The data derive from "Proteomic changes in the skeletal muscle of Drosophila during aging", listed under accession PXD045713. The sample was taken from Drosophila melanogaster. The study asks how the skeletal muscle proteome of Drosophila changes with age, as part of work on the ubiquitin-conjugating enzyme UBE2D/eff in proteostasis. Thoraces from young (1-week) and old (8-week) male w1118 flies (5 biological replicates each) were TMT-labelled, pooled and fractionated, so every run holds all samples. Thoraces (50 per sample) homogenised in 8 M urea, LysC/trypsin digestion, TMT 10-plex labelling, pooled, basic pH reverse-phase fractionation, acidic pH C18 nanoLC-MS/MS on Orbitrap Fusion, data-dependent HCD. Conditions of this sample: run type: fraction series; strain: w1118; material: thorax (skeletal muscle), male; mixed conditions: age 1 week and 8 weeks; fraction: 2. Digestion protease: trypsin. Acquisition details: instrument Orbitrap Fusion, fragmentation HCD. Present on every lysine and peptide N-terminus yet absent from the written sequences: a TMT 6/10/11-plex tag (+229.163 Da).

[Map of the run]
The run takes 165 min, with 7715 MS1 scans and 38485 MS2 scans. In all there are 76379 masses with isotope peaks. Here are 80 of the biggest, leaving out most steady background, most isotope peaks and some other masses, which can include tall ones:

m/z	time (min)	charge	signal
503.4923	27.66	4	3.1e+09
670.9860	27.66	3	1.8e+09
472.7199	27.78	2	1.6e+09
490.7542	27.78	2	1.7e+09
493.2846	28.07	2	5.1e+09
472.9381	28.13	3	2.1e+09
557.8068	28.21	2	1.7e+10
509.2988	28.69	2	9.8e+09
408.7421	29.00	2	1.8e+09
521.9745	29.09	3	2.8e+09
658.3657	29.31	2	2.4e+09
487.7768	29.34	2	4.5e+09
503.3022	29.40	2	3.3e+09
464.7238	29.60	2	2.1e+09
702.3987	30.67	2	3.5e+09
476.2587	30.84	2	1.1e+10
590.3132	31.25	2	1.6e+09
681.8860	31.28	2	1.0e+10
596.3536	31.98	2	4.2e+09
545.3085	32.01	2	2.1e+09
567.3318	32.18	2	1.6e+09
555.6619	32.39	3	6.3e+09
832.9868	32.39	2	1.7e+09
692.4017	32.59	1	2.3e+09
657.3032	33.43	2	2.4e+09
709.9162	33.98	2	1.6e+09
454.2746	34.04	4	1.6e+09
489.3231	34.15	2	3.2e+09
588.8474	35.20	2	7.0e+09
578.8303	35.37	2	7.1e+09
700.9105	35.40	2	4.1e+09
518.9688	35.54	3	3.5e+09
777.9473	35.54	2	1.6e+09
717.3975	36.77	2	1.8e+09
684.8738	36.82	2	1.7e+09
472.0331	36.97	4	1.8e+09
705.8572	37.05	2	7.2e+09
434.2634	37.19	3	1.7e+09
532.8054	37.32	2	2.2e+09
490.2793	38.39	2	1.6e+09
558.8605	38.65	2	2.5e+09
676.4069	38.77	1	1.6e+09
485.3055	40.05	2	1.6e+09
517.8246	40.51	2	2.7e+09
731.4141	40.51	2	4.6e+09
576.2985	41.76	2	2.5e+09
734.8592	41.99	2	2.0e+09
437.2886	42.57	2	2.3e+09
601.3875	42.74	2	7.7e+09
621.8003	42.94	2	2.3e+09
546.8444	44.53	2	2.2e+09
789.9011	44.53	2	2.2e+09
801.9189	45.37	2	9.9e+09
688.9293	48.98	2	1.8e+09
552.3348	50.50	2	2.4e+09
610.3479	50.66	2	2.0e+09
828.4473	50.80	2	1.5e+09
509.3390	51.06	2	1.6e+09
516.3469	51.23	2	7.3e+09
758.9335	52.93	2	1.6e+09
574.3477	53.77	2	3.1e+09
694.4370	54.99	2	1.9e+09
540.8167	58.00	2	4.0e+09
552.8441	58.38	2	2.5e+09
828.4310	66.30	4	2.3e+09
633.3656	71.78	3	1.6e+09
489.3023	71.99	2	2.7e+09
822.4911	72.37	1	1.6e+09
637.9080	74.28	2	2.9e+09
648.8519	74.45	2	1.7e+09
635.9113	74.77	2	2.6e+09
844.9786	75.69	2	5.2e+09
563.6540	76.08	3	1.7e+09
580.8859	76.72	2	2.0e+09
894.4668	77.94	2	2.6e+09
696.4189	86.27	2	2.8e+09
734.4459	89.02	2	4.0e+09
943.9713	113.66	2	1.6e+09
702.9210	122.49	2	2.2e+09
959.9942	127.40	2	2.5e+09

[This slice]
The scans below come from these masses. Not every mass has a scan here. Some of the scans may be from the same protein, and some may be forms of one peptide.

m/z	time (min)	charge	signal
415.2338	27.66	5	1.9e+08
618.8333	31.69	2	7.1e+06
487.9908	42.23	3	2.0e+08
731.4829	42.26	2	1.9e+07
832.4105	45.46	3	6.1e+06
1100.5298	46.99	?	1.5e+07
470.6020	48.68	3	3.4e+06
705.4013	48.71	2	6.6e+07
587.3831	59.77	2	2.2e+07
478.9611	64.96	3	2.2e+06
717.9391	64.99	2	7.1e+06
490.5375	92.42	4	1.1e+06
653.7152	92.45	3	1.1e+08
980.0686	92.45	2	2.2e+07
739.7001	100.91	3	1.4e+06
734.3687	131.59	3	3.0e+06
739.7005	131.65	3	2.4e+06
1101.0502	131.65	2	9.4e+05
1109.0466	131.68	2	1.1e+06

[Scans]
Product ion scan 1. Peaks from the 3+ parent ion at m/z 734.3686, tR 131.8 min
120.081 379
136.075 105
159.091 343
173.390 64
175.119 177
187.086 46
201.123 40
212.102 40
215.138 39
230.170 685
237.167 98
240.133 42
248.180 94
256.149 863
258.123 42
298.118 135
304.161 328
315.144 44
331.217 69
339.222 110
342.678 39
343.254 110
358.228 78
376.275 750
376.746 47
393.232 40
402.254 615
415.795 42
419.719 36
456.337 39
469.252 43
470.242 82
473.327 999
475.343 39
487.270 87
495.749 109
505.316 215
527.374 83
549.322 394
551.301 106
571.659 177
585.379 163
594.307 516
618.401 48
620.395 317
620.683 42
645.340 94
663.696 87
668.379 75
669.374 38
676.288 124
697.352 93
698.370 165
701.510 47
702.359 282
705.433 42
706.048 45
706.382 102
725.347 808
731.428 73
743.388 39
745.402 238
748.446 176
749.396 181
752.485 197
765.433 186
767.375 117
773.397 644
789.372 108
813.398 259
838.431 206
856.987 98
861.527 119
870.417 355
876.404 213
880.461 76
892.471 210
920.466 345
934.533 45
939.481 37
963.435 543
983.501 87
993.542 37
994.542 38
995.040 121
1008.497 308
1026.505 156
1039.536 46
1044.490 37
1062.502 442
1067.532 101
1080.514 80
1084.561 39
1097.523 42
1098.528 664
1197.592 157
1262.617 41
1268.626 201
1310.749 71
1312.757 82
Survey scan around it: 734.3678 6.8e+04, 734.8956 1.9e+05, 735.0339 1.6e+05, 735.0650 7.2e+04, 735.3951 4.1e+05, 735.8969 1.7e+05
Shortlist:
1) YSNMLTSIVSSLQEDER [0.99]
Source protein: NAD(+) hydrolase sarm1 (Sarm, Q6IDD9)
Peaks accounted for:
* 725.347 = b(4)
* 230.170 = whole tag
* 963.435 = y(8)
* 594.307 = b(3)
* 1062.502 = y(9)
* 304.161 = y(2)
* 1008.497 = b(7)-18
* 876.404 = y(7)
* 838.431 = b(5)
* 175.119 = y(1)
* 1026.505 = b(7)
* 676.288 = y(5)
* 789.372 = y(6)
* 136.075 = immonium Y
* 697.352 = a(4)
* 1262.617 = y(11)
* 393.232 = b(1)
* 939.481 = b(6)
* 1044.490 = y(9)-18

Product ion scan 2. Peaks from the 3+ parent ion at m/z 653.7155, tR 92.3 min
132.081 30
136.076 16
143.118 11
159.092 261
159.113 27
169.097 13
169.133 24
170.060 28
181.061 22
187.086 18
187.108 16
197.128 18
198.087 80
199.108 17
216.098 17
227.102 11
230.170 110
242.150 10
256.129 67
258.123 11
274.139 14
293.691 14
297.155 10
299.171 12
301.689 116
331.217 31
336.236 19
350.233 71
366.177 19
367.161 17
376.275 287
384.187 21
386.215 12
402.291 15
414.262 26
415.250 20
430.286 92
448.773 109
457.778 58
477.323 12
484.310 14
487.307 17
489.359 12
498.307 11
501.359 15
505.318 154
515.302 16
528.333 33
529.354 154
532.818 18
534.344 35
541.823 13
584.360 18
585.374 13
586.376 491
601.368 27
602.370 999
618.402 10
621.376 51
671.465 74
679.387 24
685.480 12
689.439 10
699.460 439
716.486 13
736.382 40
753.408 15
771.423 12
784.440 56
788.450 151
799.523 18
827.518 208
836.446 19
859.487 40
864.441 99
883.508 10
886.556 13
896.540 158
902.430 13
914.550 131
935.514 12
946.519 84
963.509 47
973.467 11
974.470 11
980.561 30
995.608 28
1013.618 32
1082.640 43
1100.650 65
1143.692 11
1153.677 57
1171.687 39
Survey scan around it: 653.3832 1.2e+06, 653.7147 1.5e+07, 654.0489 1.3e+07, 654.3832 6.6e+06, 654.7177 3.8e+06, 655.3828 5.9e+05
Shortlist:
1) TVVGIQSVSAWPEK [0.99]
Source protein: Carnosine dipeptidase 2, isoform A (Cndp2, Q8MT58)
Peaks accounted for:
* 602.370 = y(3)
* 586.376 = b(4)
* 699.460 = b(5)
* 376.275 = y(1)
* 159.092 = immonium W
* 827.518 = b(6)
* 896.540 = b(7)-18
* 505.318 = y(2)
* 529.354 = b(3)
* 788.450 = y(4)
* 914.550 = b(7)
* 301.689 = y(3)^2
* 230.170 = whole tag
* 430.286 = b(2)
* 946.519 = y(6)
* 198.087 = int(QS-18)
* 671.465 = a(5)
* 256.129 = int(SVS-18)
* 1100.650 = b(9)
* 1153.677 = b(10)-18
* 1082.640 = b(9)-18
* 859.487 = y(5)
* 1171.687 = b(10)
* 1013.618 = b(8)
* 331.217 = b(1)
* 995.608 = b(8)-18
* 159.113 = int(SV-28)
* 799.523 = a(6)
* 584.360 = y(3)-18
* 487.307 = y(2)-18
* 199.108 = int(PE-28)
* 216.098 = int(QS)
* 187.108 = int(SV)
* 501.359 = a(3)
* 402.291 = a(2)
* 274.139 = int(SVS)
* 886.556 = a(7)
* 169.097 = int(SV-18)
* 771.423 = y(4)-17
* 386.215 = y(4)-17^2
* 299.171 = int(GIQ)
* 1143.692 = a(10)
* 258.123 = int(AW)
* 227.102 = int(PE)
* 242.150 = int(IQ)

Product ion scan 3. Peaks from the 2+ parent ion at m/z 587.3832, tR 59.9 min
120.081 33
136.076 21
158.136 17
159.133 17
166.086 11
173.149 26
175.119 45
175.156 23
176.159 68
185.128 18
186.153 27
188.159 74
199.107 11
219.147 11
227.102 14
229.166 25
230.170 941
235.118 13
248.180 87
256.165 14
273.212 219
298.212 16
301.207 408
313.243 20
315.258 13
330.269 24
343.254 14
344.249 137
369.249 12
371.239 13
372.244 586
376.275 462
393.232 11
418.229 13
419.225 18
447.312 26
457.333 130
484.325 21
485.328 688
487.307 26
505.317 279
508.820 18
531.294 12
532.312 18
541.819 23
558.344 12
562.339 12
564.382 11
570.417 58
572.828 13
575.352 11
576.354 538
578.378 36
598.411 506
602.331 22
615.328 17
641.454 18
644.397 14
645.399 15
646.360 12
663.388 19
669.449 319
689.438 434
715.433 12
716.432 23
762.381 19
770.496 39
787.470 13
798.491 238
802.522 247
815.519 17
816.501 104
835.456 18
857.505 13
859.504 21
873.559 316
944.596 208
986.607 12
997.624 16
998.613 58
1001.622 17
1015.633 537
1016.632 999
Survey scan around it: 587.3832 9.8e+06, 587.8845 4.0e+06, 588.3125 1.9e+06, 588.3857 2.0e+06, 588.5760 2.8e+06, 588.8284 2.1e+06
Shortlist:
1) AALLAEK [0.99]
Source protein: Uncharacterized protein, isoform C (Dmel\CG16711, Q9VT35)
Peaks accounted for:
* 230.170 = whole tag
* 485.328 = b(3)
* 372.244 = b(2)
* 576.354 = y(3)
* 598.411 = b(4)
* 376.275 = y(1)
* 689.438 = y(4)
* 301.207 = b(1)
* 669.449 = b(5)
* 873.559 = y(6)
* 505.317 = y(2)
* 802.522 = y(5)
* 798.491 = b(6)
* 273.212 = a(1)
* 344.249 = a(2)
* 457.333 = a(3)
* 570.417 = a(4)
* 770.496 = a(6)
* 578.378 = prec-18^2
* 487.307 = y(2)-18
* 185.128 = int(AL)
* 641.454 = a(5)
* 298.212 = int(ALL)
* 558.344 = y(3)-18
* 369.249 = int(ALLA)

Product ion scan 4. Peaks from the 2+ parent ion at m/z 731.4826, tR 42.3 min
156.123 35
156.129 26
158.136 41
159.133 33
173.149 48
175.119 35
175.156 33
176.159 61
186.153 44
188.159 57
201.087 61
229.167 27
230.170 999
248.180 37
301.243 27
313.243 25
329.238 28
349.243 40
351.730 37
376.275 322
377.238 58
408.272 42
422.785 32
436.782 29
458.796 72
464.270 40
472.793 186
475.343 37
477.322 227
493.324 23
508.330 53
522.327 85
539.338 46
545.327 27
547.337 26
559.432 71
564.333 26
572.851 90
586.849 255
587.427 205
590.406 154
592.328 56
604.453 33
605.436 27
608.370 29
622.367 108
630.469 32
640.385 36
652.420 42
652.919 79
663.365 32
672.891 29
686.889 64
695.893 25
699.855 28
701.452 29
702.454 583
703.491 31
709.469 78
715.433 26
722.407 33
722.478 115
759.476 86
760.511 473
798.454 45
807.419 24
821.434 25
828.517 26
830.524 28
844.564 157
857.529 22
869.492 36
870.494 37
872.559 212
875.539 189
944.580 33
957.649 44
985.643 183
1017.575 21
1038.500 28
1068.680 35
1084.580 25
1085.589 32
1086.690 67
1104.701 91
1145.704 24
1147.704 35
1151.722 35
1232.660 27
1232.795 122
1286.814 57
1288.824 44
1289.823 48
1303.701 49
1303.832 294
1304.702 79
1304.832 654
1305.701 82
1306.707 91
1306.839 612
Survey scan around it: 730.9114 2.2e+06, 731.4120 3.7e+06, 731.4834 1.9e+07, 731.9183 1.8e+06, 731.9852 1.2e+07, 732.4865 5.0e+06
Shortlist:
1) KDGIITK [0.99]
Source protein: Small ribosomal subunit protein eS21 (RpS21, O76927)
Peaks accounted for:
* 230.170 = whole tag
* 702.454 = b(2)
* 760.511 = y(5)
* 376.275 = y(1)
* 477.322 = y(2)
* 872.559 = b(4)
* 587.427 = b(1)
* 875.539 = y(6)
* 985.643 = b(5)
* 844.564 = a(4)
* 590.406 = y(3)
* 722.478 = prec-18^2
* 759.476 = b(3)
* 559.432 = a(1)
* 1086.690 = b(6)
* 957.649 = a(5)
* 1068.680 = b(6)-18
* 703.491 = y(4)
* 436.782 = b(4)^2
* 493.324 = b(5)^2
* 857.529 = y(6)-18

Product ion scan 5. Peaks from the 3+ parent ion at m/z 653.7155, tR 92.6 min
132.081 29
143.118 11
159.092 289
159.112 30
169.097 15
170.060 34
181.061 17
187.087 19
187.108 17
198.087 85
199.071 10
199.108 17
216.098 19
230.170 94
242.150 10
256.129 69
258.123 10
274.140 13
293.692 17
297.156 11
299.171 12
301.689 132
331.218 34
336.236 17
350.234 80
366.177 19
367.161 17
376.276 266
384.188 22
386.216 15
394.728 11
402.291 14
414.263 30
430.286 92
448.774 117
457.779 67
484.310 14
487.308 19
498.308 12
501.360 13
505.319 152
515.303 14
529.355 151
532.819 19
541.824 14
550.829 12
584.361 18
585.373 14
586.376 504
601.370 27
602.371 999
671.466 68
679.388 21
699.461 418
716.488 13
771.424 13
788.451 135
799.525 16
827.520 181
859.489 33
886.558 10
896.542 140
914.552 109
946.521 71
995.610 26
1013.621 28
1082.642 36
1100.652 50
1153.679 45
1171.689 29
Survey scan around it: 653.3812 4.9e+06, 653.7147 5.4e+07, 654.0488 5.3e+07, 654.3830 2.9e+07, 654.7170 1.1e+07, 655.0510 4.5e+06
Same precursor as scan 2 and at about the same time. The peaks in common include scan 2's b(10), y(1), y(2), y(3), y(3)^2, y(4), y(5) and y(6).
Shortlist:
1) TVVGIQSVSAWPEK [0.99]
Source protein: Carnosine dipeptidase 2, isoform A (Cndp2, Q8MT58)
Peaks accounted for:
* 602.371 = y(3)
* 586.376 = b(4)
* 699.461 = b(5)
* 159.092 = immonium W
* 376.276 = y(1)
* 827.520 = b(6)
* 505.319 = y(2)
* 529.355 = b(3)
* 896.542 = b(7)-18
* 788.451 = y(4)
* 301.689 = y(3)^2
* 914.552 = b(7)
* 230.170 = whole tag
* 430.286 = b(2)
* 198.087 = int(QS-18)
* 946.521 = y(6)
* 256.129 = int(SVS-18)
* 671.466 = a(5)
* 1100.652 = b(9)
* 1153.679 = b(10)-18
* 1082.642 = b(9)-18
* 331.218 = b(1)
* 859.489 = y(5)
* 159.112 = int(SV-28)
* 1171.689 = b(10)
* 1013.621 = b(8)
* 995.610 = b(8)-18
* 487.308 = y(2)-18
* 216.098 = int(QS)
* 584.361 = y(3)-18
* 187.108 = int(SV)
* 799.525 = a(6)
* 169.097 = int(SV-18)
* 386.216 = y(4)-17^2
* 402.291 = a(2)
* 274.140 = int(SVS)
* 771.424 = y(4)-17
* 501.360 = a(3)
* 299.171 = int(GIQ)
* 394.728 = y(4)^2
* 886.558 = a(7)
* 258.123 = int(AW)
* 242.150 = int(IQ)

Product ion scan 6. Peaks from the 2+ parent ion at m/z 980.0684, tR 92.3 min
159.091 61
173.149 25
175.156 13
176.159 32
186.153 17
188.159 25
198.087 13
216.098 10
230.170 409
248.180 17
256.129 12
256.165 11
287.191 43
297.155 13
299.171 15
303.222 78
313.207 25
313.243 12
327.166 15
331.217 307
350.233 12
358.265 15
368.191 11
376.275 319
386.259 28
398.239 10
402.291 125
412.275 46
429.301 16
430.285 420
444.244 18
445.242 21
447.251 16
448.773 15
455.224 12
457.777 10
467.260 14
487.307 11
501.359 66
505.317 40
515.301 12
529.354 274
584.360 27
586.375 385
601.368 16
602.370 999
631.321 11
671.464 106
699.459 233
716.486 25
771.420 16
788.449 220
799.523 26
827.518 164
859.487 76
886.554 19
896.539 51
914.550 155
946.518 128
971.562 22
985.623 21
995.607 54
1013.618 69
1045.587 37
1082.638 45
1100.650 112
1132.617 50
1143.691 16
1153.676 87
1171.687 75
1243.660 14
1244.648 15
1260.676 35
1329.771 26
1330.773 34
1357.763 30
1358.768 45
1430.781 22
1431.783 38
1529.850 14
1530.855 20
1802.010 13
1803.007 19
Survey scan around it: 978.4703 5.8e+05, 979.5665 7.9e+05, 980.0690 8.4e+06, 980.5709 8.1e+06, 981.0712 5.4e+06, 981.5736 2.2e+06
Same neutral mass as scan 2, at another charge and at about the same time. Recurring here: that scan's b(9), b(10), y(1), y(2), y(3), y(4), y(5) and y(6).
Shortlist:
1) TVVGIQSVSAWPEK [0.99]
Source protein: Carnosine dipeptidase 2, isoform A (Cndp2, Q8MT58)
Peaks accounted for:
* 602.370 = y(3)
* 430.285 = b(2)
* 230.170 = whole tag
* 586.375 = b(4)
* 376.275 = y(1)
* 331.217 = b(1)
* 529.354 = b(3)
* 699.459 = b(5)
* 788.449 = y(4)
* 827.518 = b(6)
* 914.550 = b(7)
* 946.518 = y(6)
* 402.291 = a(2)
* 1100.650 = b(9)
* 671.464 = a(5)
* 1153.676 = b(10)-18
* 303.222 = a(1)
* 859.487 = y(5)
* 1171.687 = b(10)
* 1013.618 = b(8)
* 501.359 = a(3)
* 159.091 = immonium W
* 995.607 = b(8)-18
* 896.539 = b(7)-18
* 1132.617 = y(8)
* 412.275 = b(2)-18
* 1082.638 = b(9)-18
* 1358.768 = b(11) M+1
* 505.317 = y(2)
* 1431.783 = y(11) M+1
* 1045.587 = y(7)
* 1260.676 = y(9)
* 1330.773 = a(11) M+1
* 1357.763 = b(11)
* 584.360 = y(3)-18
* 1329.771 = a(11)
* 799.523 = a(6)
* 971.562 = prec-17^2
* 1430.781 = y(11)
* 985.623 = a(8)
* 1530.855 = y(12) M+1
* 886.554 = a(7)
* 771.420 = y(4)-17
* 1143.691 = a(10)
* 299.171 = int(GIQ)
* 358.265 = y(1)-18
* 1243.660 = y(9)-17
* 1529.850 = y(12)
* 198.087 = int(QS-18)
* 256.165 = int(VVG)
* 487.307 = y(2)-18
* 398.239 = int(VGIQ)
* 216.098 = int(QS)

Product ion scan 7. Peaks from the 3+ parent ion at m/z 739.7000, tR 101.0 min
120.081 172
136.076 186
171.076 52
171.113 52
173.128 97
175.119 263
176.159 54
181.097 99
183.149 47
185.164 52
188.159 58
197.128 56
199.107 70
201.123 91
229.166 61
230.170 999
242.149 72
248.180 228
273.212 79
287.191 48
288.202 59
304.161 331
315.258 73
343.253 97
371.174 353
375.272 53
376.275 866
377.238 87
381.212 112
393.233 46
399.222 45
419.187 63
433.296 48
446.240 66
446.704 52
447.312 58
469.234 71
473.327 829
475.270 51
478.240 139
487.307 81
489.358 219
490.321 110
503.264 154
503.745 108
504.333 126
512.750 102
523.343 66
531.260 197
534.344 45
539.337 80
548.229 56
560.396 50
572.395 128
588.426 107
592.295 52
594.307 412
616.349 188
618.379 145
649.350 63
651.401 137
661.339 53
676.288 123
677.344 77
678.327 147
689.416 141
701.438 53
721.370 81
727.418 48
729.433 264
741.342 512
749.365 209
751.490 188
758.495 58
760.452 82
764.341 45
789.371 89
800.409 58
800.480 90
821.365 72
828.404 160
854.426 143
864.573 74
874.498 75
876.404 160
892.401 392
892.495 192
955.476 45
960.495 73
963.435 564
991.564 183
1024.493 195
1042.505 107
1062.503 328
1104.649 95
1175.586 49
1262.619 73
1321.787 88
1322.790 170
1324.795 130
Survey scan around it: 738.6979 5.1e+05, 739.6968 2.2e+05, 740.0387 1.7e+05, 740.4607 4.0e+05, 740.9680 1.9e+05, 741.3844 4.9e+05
Against scan 1, the neutral mass is about 15.99 Da heavier. Recurring here: scan 1's y(1), y(2), y(5), y(6), y(7), y(8), y(9) and y(11). Shifted by that mass: that scan's b(4) to 741.342, b(5) to 854.426, b(6) to 955.476, b(7) to 1042.505.
Shortlist:
1) YSNM[Oxidation]LTSIVSSLQEDER [0.99]
Source protein: NAD(+) hydrolase sarm1 (Sarm, Q6IDD9)
Peaks accounted for:
* 230.170 = whole tag
* 963.435 = y(8)
* 741.342 = b(4)
* 594.307 = b(3)
* 304.161 = y(2)
* 1062.503 = y(9)
* 175.119 = y(1)
* 1024.493 = b(7)-18
* 136.076 = immonium Y
* 876.404 = y(7)
* 854.426 = b(5)
* 676.288 = y(5)
* 1042.505 = b(7)
* 789.371 = y(6)
* 677.344 = b(4)-64
* 1262.619 = y(11)
* 419.187 = y(3)
* 548.229 = y(4)
* 1175.586 = y(10)
* 393.233 = b(1)
* 955.476 = b(6)

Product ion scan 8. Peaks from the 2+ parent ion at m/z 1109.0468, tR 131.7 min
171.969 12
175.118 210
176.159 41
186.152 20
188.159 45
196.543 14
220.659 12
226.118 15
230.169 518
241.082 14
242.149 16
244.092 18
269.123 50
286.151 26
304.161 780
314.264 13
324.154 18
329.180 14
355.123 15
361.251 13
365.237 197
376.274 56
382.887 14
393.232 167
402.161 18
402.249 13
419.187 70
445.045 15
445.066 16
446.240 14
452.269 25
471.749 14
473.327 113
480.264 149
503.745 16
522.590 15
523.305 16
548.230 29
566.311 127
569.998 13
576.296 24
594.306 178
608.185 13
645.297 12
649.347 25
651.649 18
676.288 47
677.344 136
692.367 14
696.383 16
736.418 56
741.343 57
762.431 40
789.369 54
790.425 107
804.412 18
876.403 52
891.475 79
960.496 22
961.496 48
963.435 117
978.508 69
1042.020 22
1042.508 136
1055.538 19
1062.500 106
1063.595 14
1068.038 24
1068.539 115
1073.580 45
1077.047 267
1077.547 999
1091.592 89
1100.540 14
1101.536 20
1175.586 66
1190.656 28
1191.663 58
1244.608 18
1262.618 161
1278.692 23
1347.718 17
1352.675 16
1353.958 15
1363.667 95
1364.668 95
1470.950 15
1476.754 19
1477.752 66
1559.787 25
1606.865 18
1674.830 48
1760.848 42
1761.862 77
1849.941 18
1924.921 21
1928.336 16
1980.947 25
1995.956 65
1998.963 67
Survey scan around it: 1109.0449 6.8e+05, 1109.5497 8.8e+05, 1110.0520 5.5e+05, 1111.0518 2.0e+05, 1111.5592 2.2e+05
The same neutral mass as scan 7, in a different charge state, but 31 min later. The peaks in common include scan 7's y(4), y(5), y(6), y(7), y(8), y(9), y(10) and y(11).
Shortlist:
1) YSNM[Oxidation]LTSIVSSLQEDER [0.99]
Source protein: NAD(+) hydrolase sarm1 (Sarm, Q6IDD9)
Peaks accounted for:
* 304.161 = y(2)
* 230.169 = whole tag
* 1077.047 = prec-64^2
* 175.118 = y(1)
* 365.237 = a(1)
* 594.306 = b(3)
* 393.232 = b(1)
* 1262.618 = y(11)
* 480.264 = b(2)
* 1042.508 = b(7)
* 677.344 = b(4)-64
* 566.311 = a(3)
* 963.435 = y(8)
* 790.425 = b(5)-64
* 1062.500 = y(9)
* 1364.668 = y(12) M+1
* 1363.667 = y(12)
* 1091.592 = b(8)-64
* 891.475 = b(6)-64
* 419.187 = y(3)
* 978.508 = b(7)-64
* 1175.586 = y(10)
* 741.343 = b(4)
* 789.369 = y(6)
* 876.403 = y(7)
* 676.288 = y(5)
* 548.230 = y(4)
* 1190.656 = b(9)-64
* 286.151 = y(2)-18
* 452.269 = a(2)
* 1559.787 = y(14)-64
* 576.296 = b(3)-18
* 1476.754 = y(13)
* 402.161 = y(3)-17
* 1849.941 = b(15)-64
* 1244.608 = y(11)-18
* 242.149 = int(LQ)
* 329.180 = int(SLQ)
* 1100.540 = prec-17^2

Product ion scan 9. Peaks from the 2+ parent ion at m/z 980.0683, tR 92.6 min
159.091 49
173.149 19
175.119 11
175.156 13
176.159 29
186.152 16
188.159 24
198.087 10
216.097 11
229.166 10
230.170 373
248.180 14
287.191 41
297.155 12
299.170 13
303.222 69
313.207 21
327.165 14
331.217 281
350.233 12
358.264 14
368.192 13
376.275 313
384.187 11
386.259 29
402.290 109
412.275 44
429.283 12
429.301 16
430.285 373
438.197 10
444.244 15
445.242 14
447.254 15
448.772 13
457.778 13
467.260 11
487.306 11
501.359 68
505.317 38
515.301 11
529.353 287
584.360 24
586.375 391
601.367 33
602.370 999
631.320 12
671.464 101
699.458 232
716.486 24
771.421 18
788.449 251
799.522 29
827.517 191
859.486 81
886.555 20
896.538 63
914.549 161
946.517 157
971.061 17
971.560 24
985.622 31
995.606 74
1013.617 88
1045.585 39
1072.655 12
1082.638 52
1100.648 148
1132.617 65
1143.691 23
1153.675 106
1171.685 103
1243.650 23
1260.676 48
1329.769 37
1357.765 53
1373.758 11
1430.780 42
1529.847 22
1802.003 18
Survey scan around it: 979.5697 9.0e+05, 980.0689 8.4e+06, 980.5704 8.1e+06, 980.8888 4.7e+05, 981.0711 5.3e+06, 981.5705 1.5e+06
Same precursor as scan 6 and at about the same time. Recurring here: that scan's y(4), y(5), y(6), y(7), y(8), y(9), y(11) and y(12).
Shortlist:
1) TVVGIQSVSAWPEK [0.99]
Source protein: Carnosine dipeptidase 2, isoform A (Cndp2, Q8MT58)
Peaks accounted for:
* 602.370 = y(3)
* 586.375 = b(4)
* 430.285 = b(2)
* 230.170 = whole tag
* 376.275 = y(1)
* 529.353 = b(3)
* 331.217 = b(1)
* 788.449 = y(4)
* 699.458 = b(5)
* 827.517 = b(6)
* 914.549 = b(7)
* 946.517 = y(6)
* 1100.648 = b(9)
* 402.290 = a(2)
* 1153.675 = b(10)-18
* 1171.685 = b(10)
* 671.464 = a(5)
* 1013.617 = b(8)
* 859.486 = y(5)
* 995.606 = b(8)-18
* 303.222 = a(1)
* 501.359 = a(3)
* 1132.617 = y(8)
* 896.538 = b(7)-18
* 1357.765 = b(11)
* 1082.638 = b(9)-18
* 159.091 = immonium W
* 1260.676 = y(9)
* 412.275 = b(2)-18
* 1430.780 = y(11)
* 1045.585 = y(7)
* 505.317 = y(2)
* 1329.769 = a(11)
* 985.622 = a(8)
* 799.522 = a(6)
* 971.560 = prec-17^2
* 584.360 = y(3)-18
* 1143.691 = a(10)
* 1243.650 = y(9)-17
* 1529.847 = y(12)
* 886.555 = a(7)
* 771.421 = y(4)-17
* 971.061 = prec-18^2
* 358.264 = y(1)-18
* 299.170 = int(GIQ)
* 1072.655 = a(9)
* 1373.758 = y(10)
* 487.306 = y(2)-18
* 216.097 = int(QS)
* 198.087 = int(QS-18)

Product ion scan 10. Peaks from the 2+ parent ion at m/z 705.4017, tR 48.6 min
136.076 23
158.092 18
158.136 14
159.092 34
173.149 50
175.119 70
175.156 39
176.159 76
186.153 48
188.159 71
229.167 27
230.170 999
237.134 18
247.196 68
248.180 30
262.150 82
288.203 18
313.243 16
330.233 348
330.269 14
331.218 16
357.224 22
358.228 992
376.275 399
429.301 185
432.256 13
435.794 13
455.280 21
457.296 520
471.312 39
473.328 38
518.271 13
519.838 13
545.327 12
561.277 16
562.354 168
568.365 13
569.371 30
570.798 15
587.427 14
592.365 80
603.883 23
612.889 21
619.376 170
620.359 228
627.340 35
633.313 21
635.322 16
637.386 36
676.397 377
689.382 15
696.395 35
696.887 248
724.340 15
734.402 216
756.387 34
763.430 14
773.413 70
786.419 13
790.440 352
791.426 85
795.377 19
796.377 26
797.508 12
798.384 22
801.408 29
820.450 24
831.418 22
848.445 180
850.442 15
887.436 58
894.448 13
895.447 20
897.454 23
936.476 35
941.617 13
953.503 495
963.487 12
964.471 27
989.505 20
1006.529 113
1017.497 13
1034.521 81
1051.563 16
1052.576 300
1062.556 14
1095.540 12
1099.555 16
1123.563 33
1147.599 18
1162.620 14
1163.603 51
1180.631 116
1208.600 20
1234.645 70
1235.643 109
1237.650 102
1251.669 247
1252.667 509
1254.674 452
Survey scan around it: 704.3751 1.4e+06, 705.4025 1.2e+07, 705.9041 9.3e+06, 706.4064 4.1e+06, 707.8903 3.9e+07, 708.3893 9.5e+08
Shortlist:
1) QVYNGGWK [0.99]
Source protein: Glyoxylate reductase/hydroxypyruvate reductase (CG1236, Q8MR05)
Peaks accounted for:
* 230.170 = whole tag
* 358.228 = b(1)
* 457.296 = b(2)
* 953.503 = y(6)
* 376.275 = y(1)
* 676.397 = y(4)
* 790.440 = y(5)
* 330.233 = a(1)
* 1052.576 = y(7)
* 696.887 = prec-17^2
* 620.359 = b(3)
* 734.402 = b(4)
* 429.301 = a(2)
* 848.445 = b(6)
* 619.376 = y(3)
* 562.354 = y(2)
* 1006.529 = a(7)
* 791.426 = b(5)
* 1034.521 = b(7)
* 592.365 = a(3)
* 773.413 = b(5)-18
* 696.395 = prec-18^2
* 936.476 = y(6)-17
* 159.092 = immonium W
* 820.450 = a(6)
* 136.076 = immonium Y
* 831.418 = b(6)-17
* 763.430 = a(5)
* 518.271 = y(7)-17^2
* 1017.497 = b(7)-17
* 545.327 = y(2)-17

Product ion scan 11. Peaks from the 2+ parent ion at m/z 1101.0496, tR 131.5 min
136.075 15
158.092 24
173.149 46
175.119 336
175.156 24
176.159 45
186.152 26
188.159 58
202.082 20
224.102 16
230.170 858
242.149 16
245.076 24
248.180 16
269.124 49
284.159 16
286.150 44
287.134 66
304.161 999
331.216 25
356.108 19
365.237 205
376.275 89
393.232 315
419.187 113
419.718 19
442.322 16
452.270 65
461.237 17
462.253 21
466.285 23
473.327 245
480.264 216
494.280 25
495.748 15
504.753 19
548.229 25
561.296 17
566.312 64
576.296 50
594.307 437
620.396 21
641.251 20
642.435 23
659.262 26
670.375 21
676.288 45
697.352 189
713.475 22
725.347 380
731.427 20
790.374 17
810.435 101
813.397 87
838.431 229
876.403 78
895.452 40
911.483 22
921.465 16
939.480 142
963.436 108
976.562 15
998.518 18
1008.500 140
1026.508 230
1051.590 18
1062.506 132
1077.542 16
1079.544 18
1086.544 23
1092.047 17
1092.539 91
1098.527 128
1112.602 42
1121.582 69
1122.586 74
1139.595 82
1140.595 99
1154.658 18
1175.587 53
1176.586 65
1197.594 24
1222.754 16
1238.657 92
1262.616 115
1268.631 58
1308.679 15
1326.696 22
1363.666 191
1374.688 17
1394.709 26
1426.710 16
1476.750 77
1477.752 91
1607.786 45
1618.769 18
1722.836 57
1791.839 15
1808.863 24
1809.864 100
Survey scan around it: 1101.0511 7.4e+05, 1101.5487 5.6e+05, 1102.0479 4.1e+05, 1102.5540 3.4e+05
The same neutral mass as scan 1, at another charge and at about the same time. Recurring here: scan 1's b(7), y(1), y(2), y(5), y(7), y(8), y(9) and y(11).
Shortlist:
1) YSNMLTSIVSSLQEDER [0.99]
Source protein: NAD(+) hydrolase sarm1 (Sarm, Q6IDD9)
Peaks accounted for:
* 304.161 = y(2)
* 230.170 = whole tag
* 594.307 = b(3)
* 725.347 = b(4)
* 175.119 = y(1)
* 393.232 = b(1)
* 1026.508 = b(7)
* 838.431 = b(5)
* 480.264 = b(2)
* 365.237 = a(1)
* 1363.666 = y(12)
* 697.352 = a(4)
* 939.480 = b(6)
* 1008.500 = b(7)-18
* 1062.506 = y(9)
* 1262.616 = y(11)
* 419.187 = y(3)
* 963.436 = y(8)
* 810.435 = a(5)
* 1140.595 = b(8) M+1
* 1238.657 = b(9)
* 1477.752 = y(13) M+1
* 1092.539 = prec-17^2
* 1139.595 = b(8)
* 876.403 = y(7)
* 1476.750 = y(13)
* 1122.586 = b(8)-18 M+1
* 1121.582 = b(8)-18
* 287.134 = y(2)-17
* 452.270 = a(2)
* 1176.586 = y(10) M+1
* 566.312 = a(3)
* 1175.587 = y(10)
* 576.296 = b(3)-18
* 676.288 = y(5)
* 1607.786 = y(14)
* 286.150 = y(2)-18
* 1394.709 = b(11)-18
* 659.262 = y(5)-17
* 548.229 = y(4)
* 245.076 = int(ED)
* 1808.863 = y(16)
* 158.092 = y(1)-17
* 911.483 = a(6)
* 462.253 = b(2)-18
* 202.082 = int(SN)
* 998.518 = a(7)
* 1092.047 = prec-18^2
* 921.465 = b(6)-18
* 242.149 = int(LQ)
* 136.075 = immonium Y
* 1791.839 = y(16)-17

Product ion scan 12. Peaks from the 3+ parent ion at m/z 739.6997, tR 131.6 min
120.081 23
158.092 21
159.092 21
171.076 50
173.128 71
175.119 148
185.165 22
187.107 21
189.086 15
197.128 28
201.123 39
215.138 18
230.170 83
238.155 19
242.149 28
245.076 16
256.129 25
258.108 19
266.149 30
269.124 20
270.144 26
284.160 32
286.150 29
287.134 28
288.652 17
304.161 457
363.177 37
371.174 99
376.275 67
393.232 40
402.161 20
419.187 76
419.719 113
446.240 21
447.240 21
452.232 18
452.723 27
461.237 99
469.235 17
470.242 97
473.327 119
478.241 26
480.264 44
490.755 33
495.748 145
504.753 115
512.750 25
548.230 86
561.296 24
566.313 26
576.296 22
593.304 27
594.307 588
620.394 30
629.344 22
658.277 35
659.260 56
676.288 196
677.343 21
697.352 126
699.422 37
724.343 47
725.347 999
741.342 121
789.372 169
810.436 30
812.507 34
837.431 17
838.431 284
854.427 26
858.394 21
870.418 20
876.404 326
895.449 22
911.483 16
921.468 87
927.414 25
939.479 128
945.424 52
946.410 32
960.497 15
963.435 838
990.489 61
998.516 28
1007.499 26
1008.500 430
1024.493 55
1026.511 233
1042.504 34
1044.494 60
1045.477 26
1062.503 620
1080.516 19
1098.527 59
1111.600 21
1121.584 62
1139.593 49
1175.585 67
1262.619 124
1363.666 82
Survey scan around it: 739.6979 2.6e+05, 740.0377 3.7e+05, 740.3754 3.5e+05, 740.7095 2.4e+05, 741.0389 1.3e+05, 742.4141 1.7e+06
Same precursor as scan 7, but 31 min later. Recurring here: that scan's y(4), y(5), y(6), y(7), y(8), y(9), y(10) and y(11).
Shortlist:
1) YSNM[Oxidation]LTSIVSSLQEDER [0.99]
Source protein: NAD(+) hydrolase sarm1 (Sarm, Q6IDD9)
Peaks accounted for:
* 963.435 = y(8)
* 1062.503 = y(9)
* 594.307 = b(3)
* 304.161 = y(2)
* 876.404 = y(7)
* 676.288 = y(5)
* 789.372 = y(6)
* 175.119 = y(1)
* 1262.619 = y(11)
* 741.342 = b(4)
* 548.230 = y(4)
* 230.170 = whole tag
* 1363.666 = y(12)
* 419.187 = y(3)
* 173.128 = int(SI-28)
* 1175.585 = y(10)
* 1044.494 = y(9)-18
* 659.260 = y(5)-17
* 1024.493 = b(7)-18
* 945.424 = y(8)-18
* 171.076 = int(TS-18)
* 480.264 = b(2)
* 393.232 = b(1)
* 201.123 = int(SI)
* 658.277 = y(5)-18
* 1042.504 = b(7)
* 946.410 = y(8)-17
* 286.150 = y(2)-18
* 287.134 = y(2)-17
* 242.149 = int(LQ)
* 197.128 = int(LT-18)
* 566.313 = a(3)
* 1045.477 = y(9)-17
* 854.427 = b(5)
* 576.296 = b(3)-18
* 858.394 = y(7)-18
* 187.107 = int(VS)
* 158.092 = y(1)-17
* 677.343 = b(4)-64
* 402.161 = y(3)-17
* 258.108 = int(QE)
* 215.138 = int(LT)
* 245.076 = int(ED)
* 189.086 = int(TS)

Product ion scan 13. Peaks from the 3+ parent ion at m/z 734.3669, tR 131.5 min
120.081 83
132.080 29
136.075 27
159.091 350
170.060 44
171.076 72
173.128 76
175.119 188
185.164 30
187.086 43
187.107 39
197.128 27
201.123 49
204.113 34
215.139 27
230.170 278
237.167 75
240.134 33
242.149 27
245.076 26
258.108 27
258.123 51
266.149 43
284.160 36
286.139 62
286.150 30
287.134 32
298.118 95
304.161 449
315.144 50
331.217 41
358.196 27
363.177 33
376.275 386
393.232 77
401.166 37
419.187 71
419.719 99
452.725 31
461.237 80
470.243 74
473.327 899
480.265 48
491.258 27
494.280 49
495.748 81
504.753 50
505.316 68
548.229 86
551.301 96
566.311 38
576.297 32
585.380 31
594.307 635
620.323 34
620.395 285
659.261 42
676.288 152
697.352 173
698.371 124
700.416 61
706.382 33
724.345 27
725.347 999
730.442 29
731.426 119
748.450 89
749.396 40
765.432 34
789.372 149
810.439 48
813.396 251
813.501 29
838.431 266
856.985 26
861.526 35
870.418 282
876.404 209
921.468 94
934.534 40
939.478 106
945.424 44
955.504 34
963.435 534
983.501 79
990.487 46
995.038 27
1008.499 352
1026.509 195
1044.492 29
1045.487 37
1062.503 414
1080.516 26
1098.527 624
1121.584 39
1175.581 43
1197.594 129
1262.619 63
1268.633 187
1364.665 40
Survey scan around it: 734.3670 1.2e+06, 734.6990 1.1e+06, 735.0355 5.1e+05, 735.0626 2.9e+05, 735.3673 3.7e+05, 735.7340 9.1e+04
Same precursor as scan 1 and at about the same time. Recurring here: scan 1's y(1), y(2), y(5), y(6), y(7), y(8), y(9) and y(11).
Shortlist:
1) YSNMLTSIVSSLQEDER [0.99]
Source protein: NAD(+) hydrolase sarm1 (Sarm, Q6IDD9)
Peaks accounted for:
* 725.347 = b(4)
* 594.307 = b(3)
* 963.435 = y(8)
* 304.161 = y(2)
* 1062.503 = y(9)
* 1008.499 = b(7)-18
* 230.170 = whole tag
* 838.431 = b(5)
* 876.404 = y(7)
* 1026.509 = b(7)
* 175.119 = y(1)
* 697.352 = a(4)
* 676.288 = y(5)
* 789.372 = y(6)
* 939.478 = b(6)
* 921.468 = b(6)-18
* 548.229 = y(4)
* 393.232 = b(1)
* 173.128 = int(SI-28)
* 419.187 = y(3)
* 1262.619 = y(11)
* 201.123 = int(SI)
* 480.265 = b(2)
* 810.439 = a(5)
* 945.424 = y(8)-18
* 1175.581 = y(10)
* 659.261 = y(5)-17
* 1121.584 = b(8)-18
* 187.107 = int(VS)
* 566.311 = a(3)
* 1045.487 = y(9)-18 M+1
* 576.297 = b(3)-18
* 287.134 = y(2)-17
* 286.150 = y(2)-18
* 1044.492 = y(9)-18
* 242.149 = int(LQ)
* 136.075 = immonium Y
* 258.108 = int(QE)
* 215.139 = int(LT)
* 197.128 = int(LT-18)
* 245.076 = int(ED)

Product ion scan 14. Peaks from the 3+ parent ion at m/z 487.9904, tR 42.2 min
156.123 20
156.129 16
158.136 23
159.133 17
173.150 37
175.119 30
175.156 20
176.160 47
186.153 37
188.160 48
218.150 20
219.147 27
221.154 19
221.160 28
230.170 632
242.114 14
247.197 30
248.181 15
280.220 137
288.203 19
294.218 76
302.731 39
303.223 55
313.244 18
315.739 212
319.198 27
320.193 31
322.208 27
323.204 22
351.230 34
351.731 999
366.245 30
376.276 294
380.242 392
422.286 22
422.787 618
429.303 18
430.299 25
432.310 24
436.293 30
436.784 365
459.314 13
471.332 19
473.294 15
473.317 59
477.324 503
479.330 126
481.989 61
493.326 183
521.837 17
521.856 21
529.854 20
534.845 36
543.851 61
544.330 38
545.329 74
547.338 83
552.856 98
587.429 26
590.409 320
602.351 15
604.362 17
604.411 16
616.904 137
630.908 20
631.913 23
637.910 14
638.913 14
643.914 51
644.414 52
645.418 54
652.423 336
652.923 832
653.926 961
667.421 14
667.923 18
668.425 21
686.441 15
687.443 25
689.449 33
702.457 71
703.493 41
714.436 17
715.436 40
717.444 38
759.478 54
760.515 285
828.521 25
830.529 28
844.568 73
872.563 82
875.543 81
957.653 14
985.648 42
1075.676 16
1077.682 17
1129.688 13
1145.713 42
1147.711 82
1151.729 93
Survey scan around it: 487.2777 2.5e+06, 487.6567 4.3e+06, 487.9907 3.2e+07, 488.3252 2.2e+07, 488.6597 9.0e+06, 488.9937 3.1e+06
The same neutral mass as scan 4, at another charge and at about the same time. The peaks in common include that scan's b(5), b(5)^2, y(1), y(2), y(3), y(4), y(5) and y(6).
Shortlist:
1) KDGIITK [0.99]
Source protein: Small ribosomal subunit protein eS21 (RpS21, O76927)
Peaks accounted for:
* 351.731 = b(2)^2
* 230.170 = whole tag
* 477.324 = y(2)
* 380.242 = b(3)^2
* 436.784 = b(4)^2
* 590.409 = y(3)
* 376.276 = y(1)
* 760.515 = y(5)
* 493.326 = b(5)^2
* 872.563 = b(4)
* 875.543 = y(6)
* 294.218 = b(1)^2
* 844.568 = a(4)
* 702.457 = b(2)
* 481.989 = prec-18^3
* 543.851 = b(6)^2
* 759.478 = b(3)
* 985.648 = b(5)
* 703.493 = y(4)
* 534.845 = b(6)-18^2
* 587.429 = b(1)
* 957.653 = a(5)
* 459.314 = y(2)-18

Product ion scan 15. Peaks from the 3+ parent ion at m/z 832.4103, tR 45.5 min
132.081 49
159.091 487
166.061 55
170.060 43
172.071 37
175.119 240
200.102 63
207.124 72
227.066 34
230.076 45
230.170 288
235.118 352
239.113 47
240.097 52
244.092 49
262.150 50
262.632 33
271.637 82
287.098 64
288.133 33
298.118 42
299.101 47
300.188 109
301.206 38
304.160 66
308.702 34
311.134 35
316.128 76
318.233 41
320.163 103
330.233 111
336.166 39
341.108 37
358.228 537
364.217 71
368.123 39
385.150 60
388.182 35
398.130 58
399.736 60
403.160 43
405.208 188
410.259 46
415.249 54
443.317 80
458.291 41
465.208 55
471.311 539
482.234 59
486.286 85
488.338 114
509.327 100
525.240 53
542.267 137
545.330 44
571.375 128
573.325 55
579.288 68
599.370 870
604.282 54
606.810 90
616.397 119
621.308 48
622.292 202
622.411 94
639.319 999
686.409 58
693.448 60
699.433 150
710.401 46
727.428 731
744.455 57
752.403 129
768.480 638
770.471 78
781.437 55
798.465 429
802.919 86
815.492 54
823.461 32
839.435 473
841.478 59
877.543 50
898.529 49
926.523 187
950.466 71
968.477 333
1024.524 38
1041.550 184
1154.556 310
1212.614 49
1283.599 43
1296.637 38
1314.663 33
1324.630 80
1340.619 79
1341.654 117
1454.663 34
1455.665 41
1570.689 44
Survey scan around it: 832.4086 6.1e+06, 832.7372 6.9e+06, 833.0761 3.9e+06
Shortlist:
1) QLQQAQDNGEWESLPHTER [0.99]
Source protein: Ubiquitin conjugation factor E4 A (Ube4A, Q9U4F8)
Peaks accounted for:
* 639.319 = y(5)
* 599.370 = b(3)
* 727.428 = b(4)
* 471.311 = b(2)
* 358.228 = b(1)
* 159.091 = immonium W
* 839.435 = y(7)
* 798.465 = b(5)
* 235.118 = int(PH)
* 968.477 = y(8)
* 1154.556 = y(9)
* 230.170 = whole tag
* 175.119 = y(1)
* 622.292 = y(5)-17
* 405.208 = y(3)
* 926.523 = b(6)
* 1041.550 = b(7)
* 699.433 = a(4)
* 542.267 = y(4)
* 752.403 = y(6)
* 571.375 = a(3)
* 1341.654 = b(10)
* 330.233 = a(1)
* 320.163 = y(5)^2
* 271.637 = y(4)^2
* 443.317 = a(2)
* 1324.630 = b(10)-17
* 1340.619 = y(11)
* 770.471 = a(5)
* 316.128 = int(EW)
* 207.124 = int(PH-28)
* 950.466 = y(8)-18
* 304.160 = y(2)
* 287.098 = int(DNG)
* 200.102 = int(QA)
* 385.150 = int(WES-18)
* 781.437 = b(5)-17
* 465.208 = int(PHTE)
* 525.240 = y(4)-17
* 244.092 = int(QD)
* 898.529 = a(6)
* 1212.614 = b(9)
* 621.308 = y(5)-18
* 239.113 = int(HT)
* 710.401 = b(4)-17
* 230.076 = int(DN)
* 1283.599 = y(10)
* 403.160 = int(WES)
* 298.118 = int(EW-18)
* 1455.665 = y(12) M+1
* 336.166 = int(PHT)
* 1024.524 = b(7)-17
* 172.071 = int(NG)
* 388.182 = y(3)-17
* 1454.663 = y(12)
* 262.632 = y(4)-18^2
* 288.133 = int(EW-28)

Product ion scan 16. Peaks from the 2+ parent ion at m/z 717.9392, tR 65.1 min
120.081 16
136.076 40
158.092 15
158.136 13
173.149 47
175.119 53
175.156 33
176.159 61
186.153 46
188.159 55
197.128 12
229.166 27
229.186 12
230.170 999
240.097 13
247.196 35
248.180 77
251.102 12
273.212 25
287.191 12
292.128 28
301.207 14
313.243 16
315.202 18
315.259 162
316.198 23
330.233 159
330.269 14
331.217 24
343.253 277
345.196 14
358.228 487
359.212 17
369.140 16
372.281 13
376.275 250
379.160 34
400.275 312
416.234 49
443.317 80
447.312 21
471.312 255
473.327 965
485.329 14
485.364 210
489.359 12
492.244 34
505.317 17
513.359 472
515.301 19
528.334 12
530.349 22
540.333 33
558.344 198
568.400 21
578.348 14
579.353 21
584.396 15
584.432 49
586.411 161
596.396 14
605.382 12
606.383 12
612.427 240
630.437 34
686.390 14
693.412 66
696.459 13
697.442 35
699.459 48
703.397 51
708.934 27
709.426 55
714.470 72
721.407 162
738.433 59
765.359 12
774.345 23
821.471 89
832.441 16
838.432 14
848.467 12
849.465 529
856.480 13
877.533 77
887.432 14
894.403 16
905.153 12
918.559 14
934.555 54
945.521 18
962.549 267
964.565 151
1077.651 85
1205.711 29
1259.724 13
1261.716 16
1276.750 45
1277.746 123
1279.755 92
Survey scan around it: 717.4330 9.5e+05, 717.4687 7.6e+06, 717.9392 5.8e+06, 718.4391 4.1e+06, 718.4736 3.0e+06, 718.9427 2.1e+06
Shortlist:
1) QISYQLPK [0.99]
Source protein: LD46723p (Lmpt, Q9VVB5)
Peaks accounted for:
* 230.170 = whole tag
* 473.327 = y(2)
* 849.465 = b(5)
* 358.228 = b(1)
* 962.549 = b(6)
* 471.312 = b(2)
* 376.275 = y(1)
* 558.344 = b(3)
* 721.407 = b(4)
* 586.411 = y(3)
* 330.233 = a(1)
* 964.565 = y(6)
* 821.471 = a(5)
* 1077.651 = y(7)
* 443.317 = a(2)
* 877.533 = y(5)
* 714.470 = y(4)
* 693.412 = a(4)
* 709.426 = prec-17^2
* 934.555 = a(6)
* 703.397 = b(4)-18
* 136.076 = immonium Y
* 697.442 = y(4)-17
* 492.244 = int(ISYQ)
* 379.160 = int(SYQ)
* 540.333 = b(3)-18
* 292.128 = int(YQ)
* 708.934 = prec-18^2
* 530.349 = a(3)
* 568.400 = y(3)-18
* 945.521 = b(6)-17
* 832.441 = b(5)-17
* 696.459 = y(4)-18
* 251.102 = int(SY)

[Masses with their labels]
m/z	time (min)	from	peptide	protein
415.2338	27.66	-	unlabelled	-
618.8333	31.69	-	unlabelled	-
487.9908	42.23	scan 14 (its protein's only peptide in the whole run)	KDGIITK	RpS21 (rests on one peptide)
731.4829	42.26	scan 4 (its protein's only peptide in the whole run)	KDGIITK	RpS21 (rests on one peptide)
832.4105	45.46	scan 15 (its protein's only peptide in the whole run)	QLQQAQDNGEWESLPHTER	Ube4A (rests on one peptide)
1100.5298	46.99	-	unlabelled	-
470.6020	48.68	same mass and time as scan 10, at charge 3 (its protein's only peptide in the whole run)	QVYNGGWK	Glyoxylate reductase/hydroxypyruvate reductase (Q8MR05) (rests on one peptide)
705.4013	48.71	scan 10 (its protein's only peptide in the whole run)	QVYNGGWK	Glyoxylate reductase/hydroxypyruvate reductase (Q8MR05) (rests on one peptide)
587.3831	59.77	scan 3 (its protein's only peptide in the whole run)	AALLAEK	Uncharacterized protein, isoform C (Q9VT35) (rests on one peptide)
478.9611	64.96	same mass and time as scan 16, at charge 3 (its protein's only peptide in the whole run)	QISYQLPK	Lmpt (rests on one peptide)
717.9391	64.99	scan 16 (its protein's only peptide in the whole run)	QISYQLPK	Lmpt (rests on one peptide)
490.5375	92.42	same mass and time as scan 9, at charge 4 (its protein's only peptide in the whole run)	TVVGIQSVSAWPEK	Cndp2 (rests on one peptide)
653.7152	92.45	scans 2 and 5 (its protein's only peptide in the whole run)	TVVGIQSVSAWPEK	Cndp2 (rests on one peptide)
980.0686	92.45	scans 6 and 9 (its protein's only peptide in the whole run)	TVVGIQSVSAWPEK	Cndp2 (rests on one peptide)
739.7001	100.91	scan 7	YSNM[Oxidation]LTSIVSSLQEDER	Sarm
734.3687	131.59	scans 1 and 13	YSNMLTSIVSSLQEDER	Sarm
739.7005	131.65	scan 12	YSNM[Oxidation]LTSIVSSLQEDER	Sarm
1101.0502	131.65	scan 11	YSNMLTSIVSSLQEDER	Sarm
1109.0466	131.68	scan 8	YSNM[Oxidation]LTSIVSSLQEDER	Sarm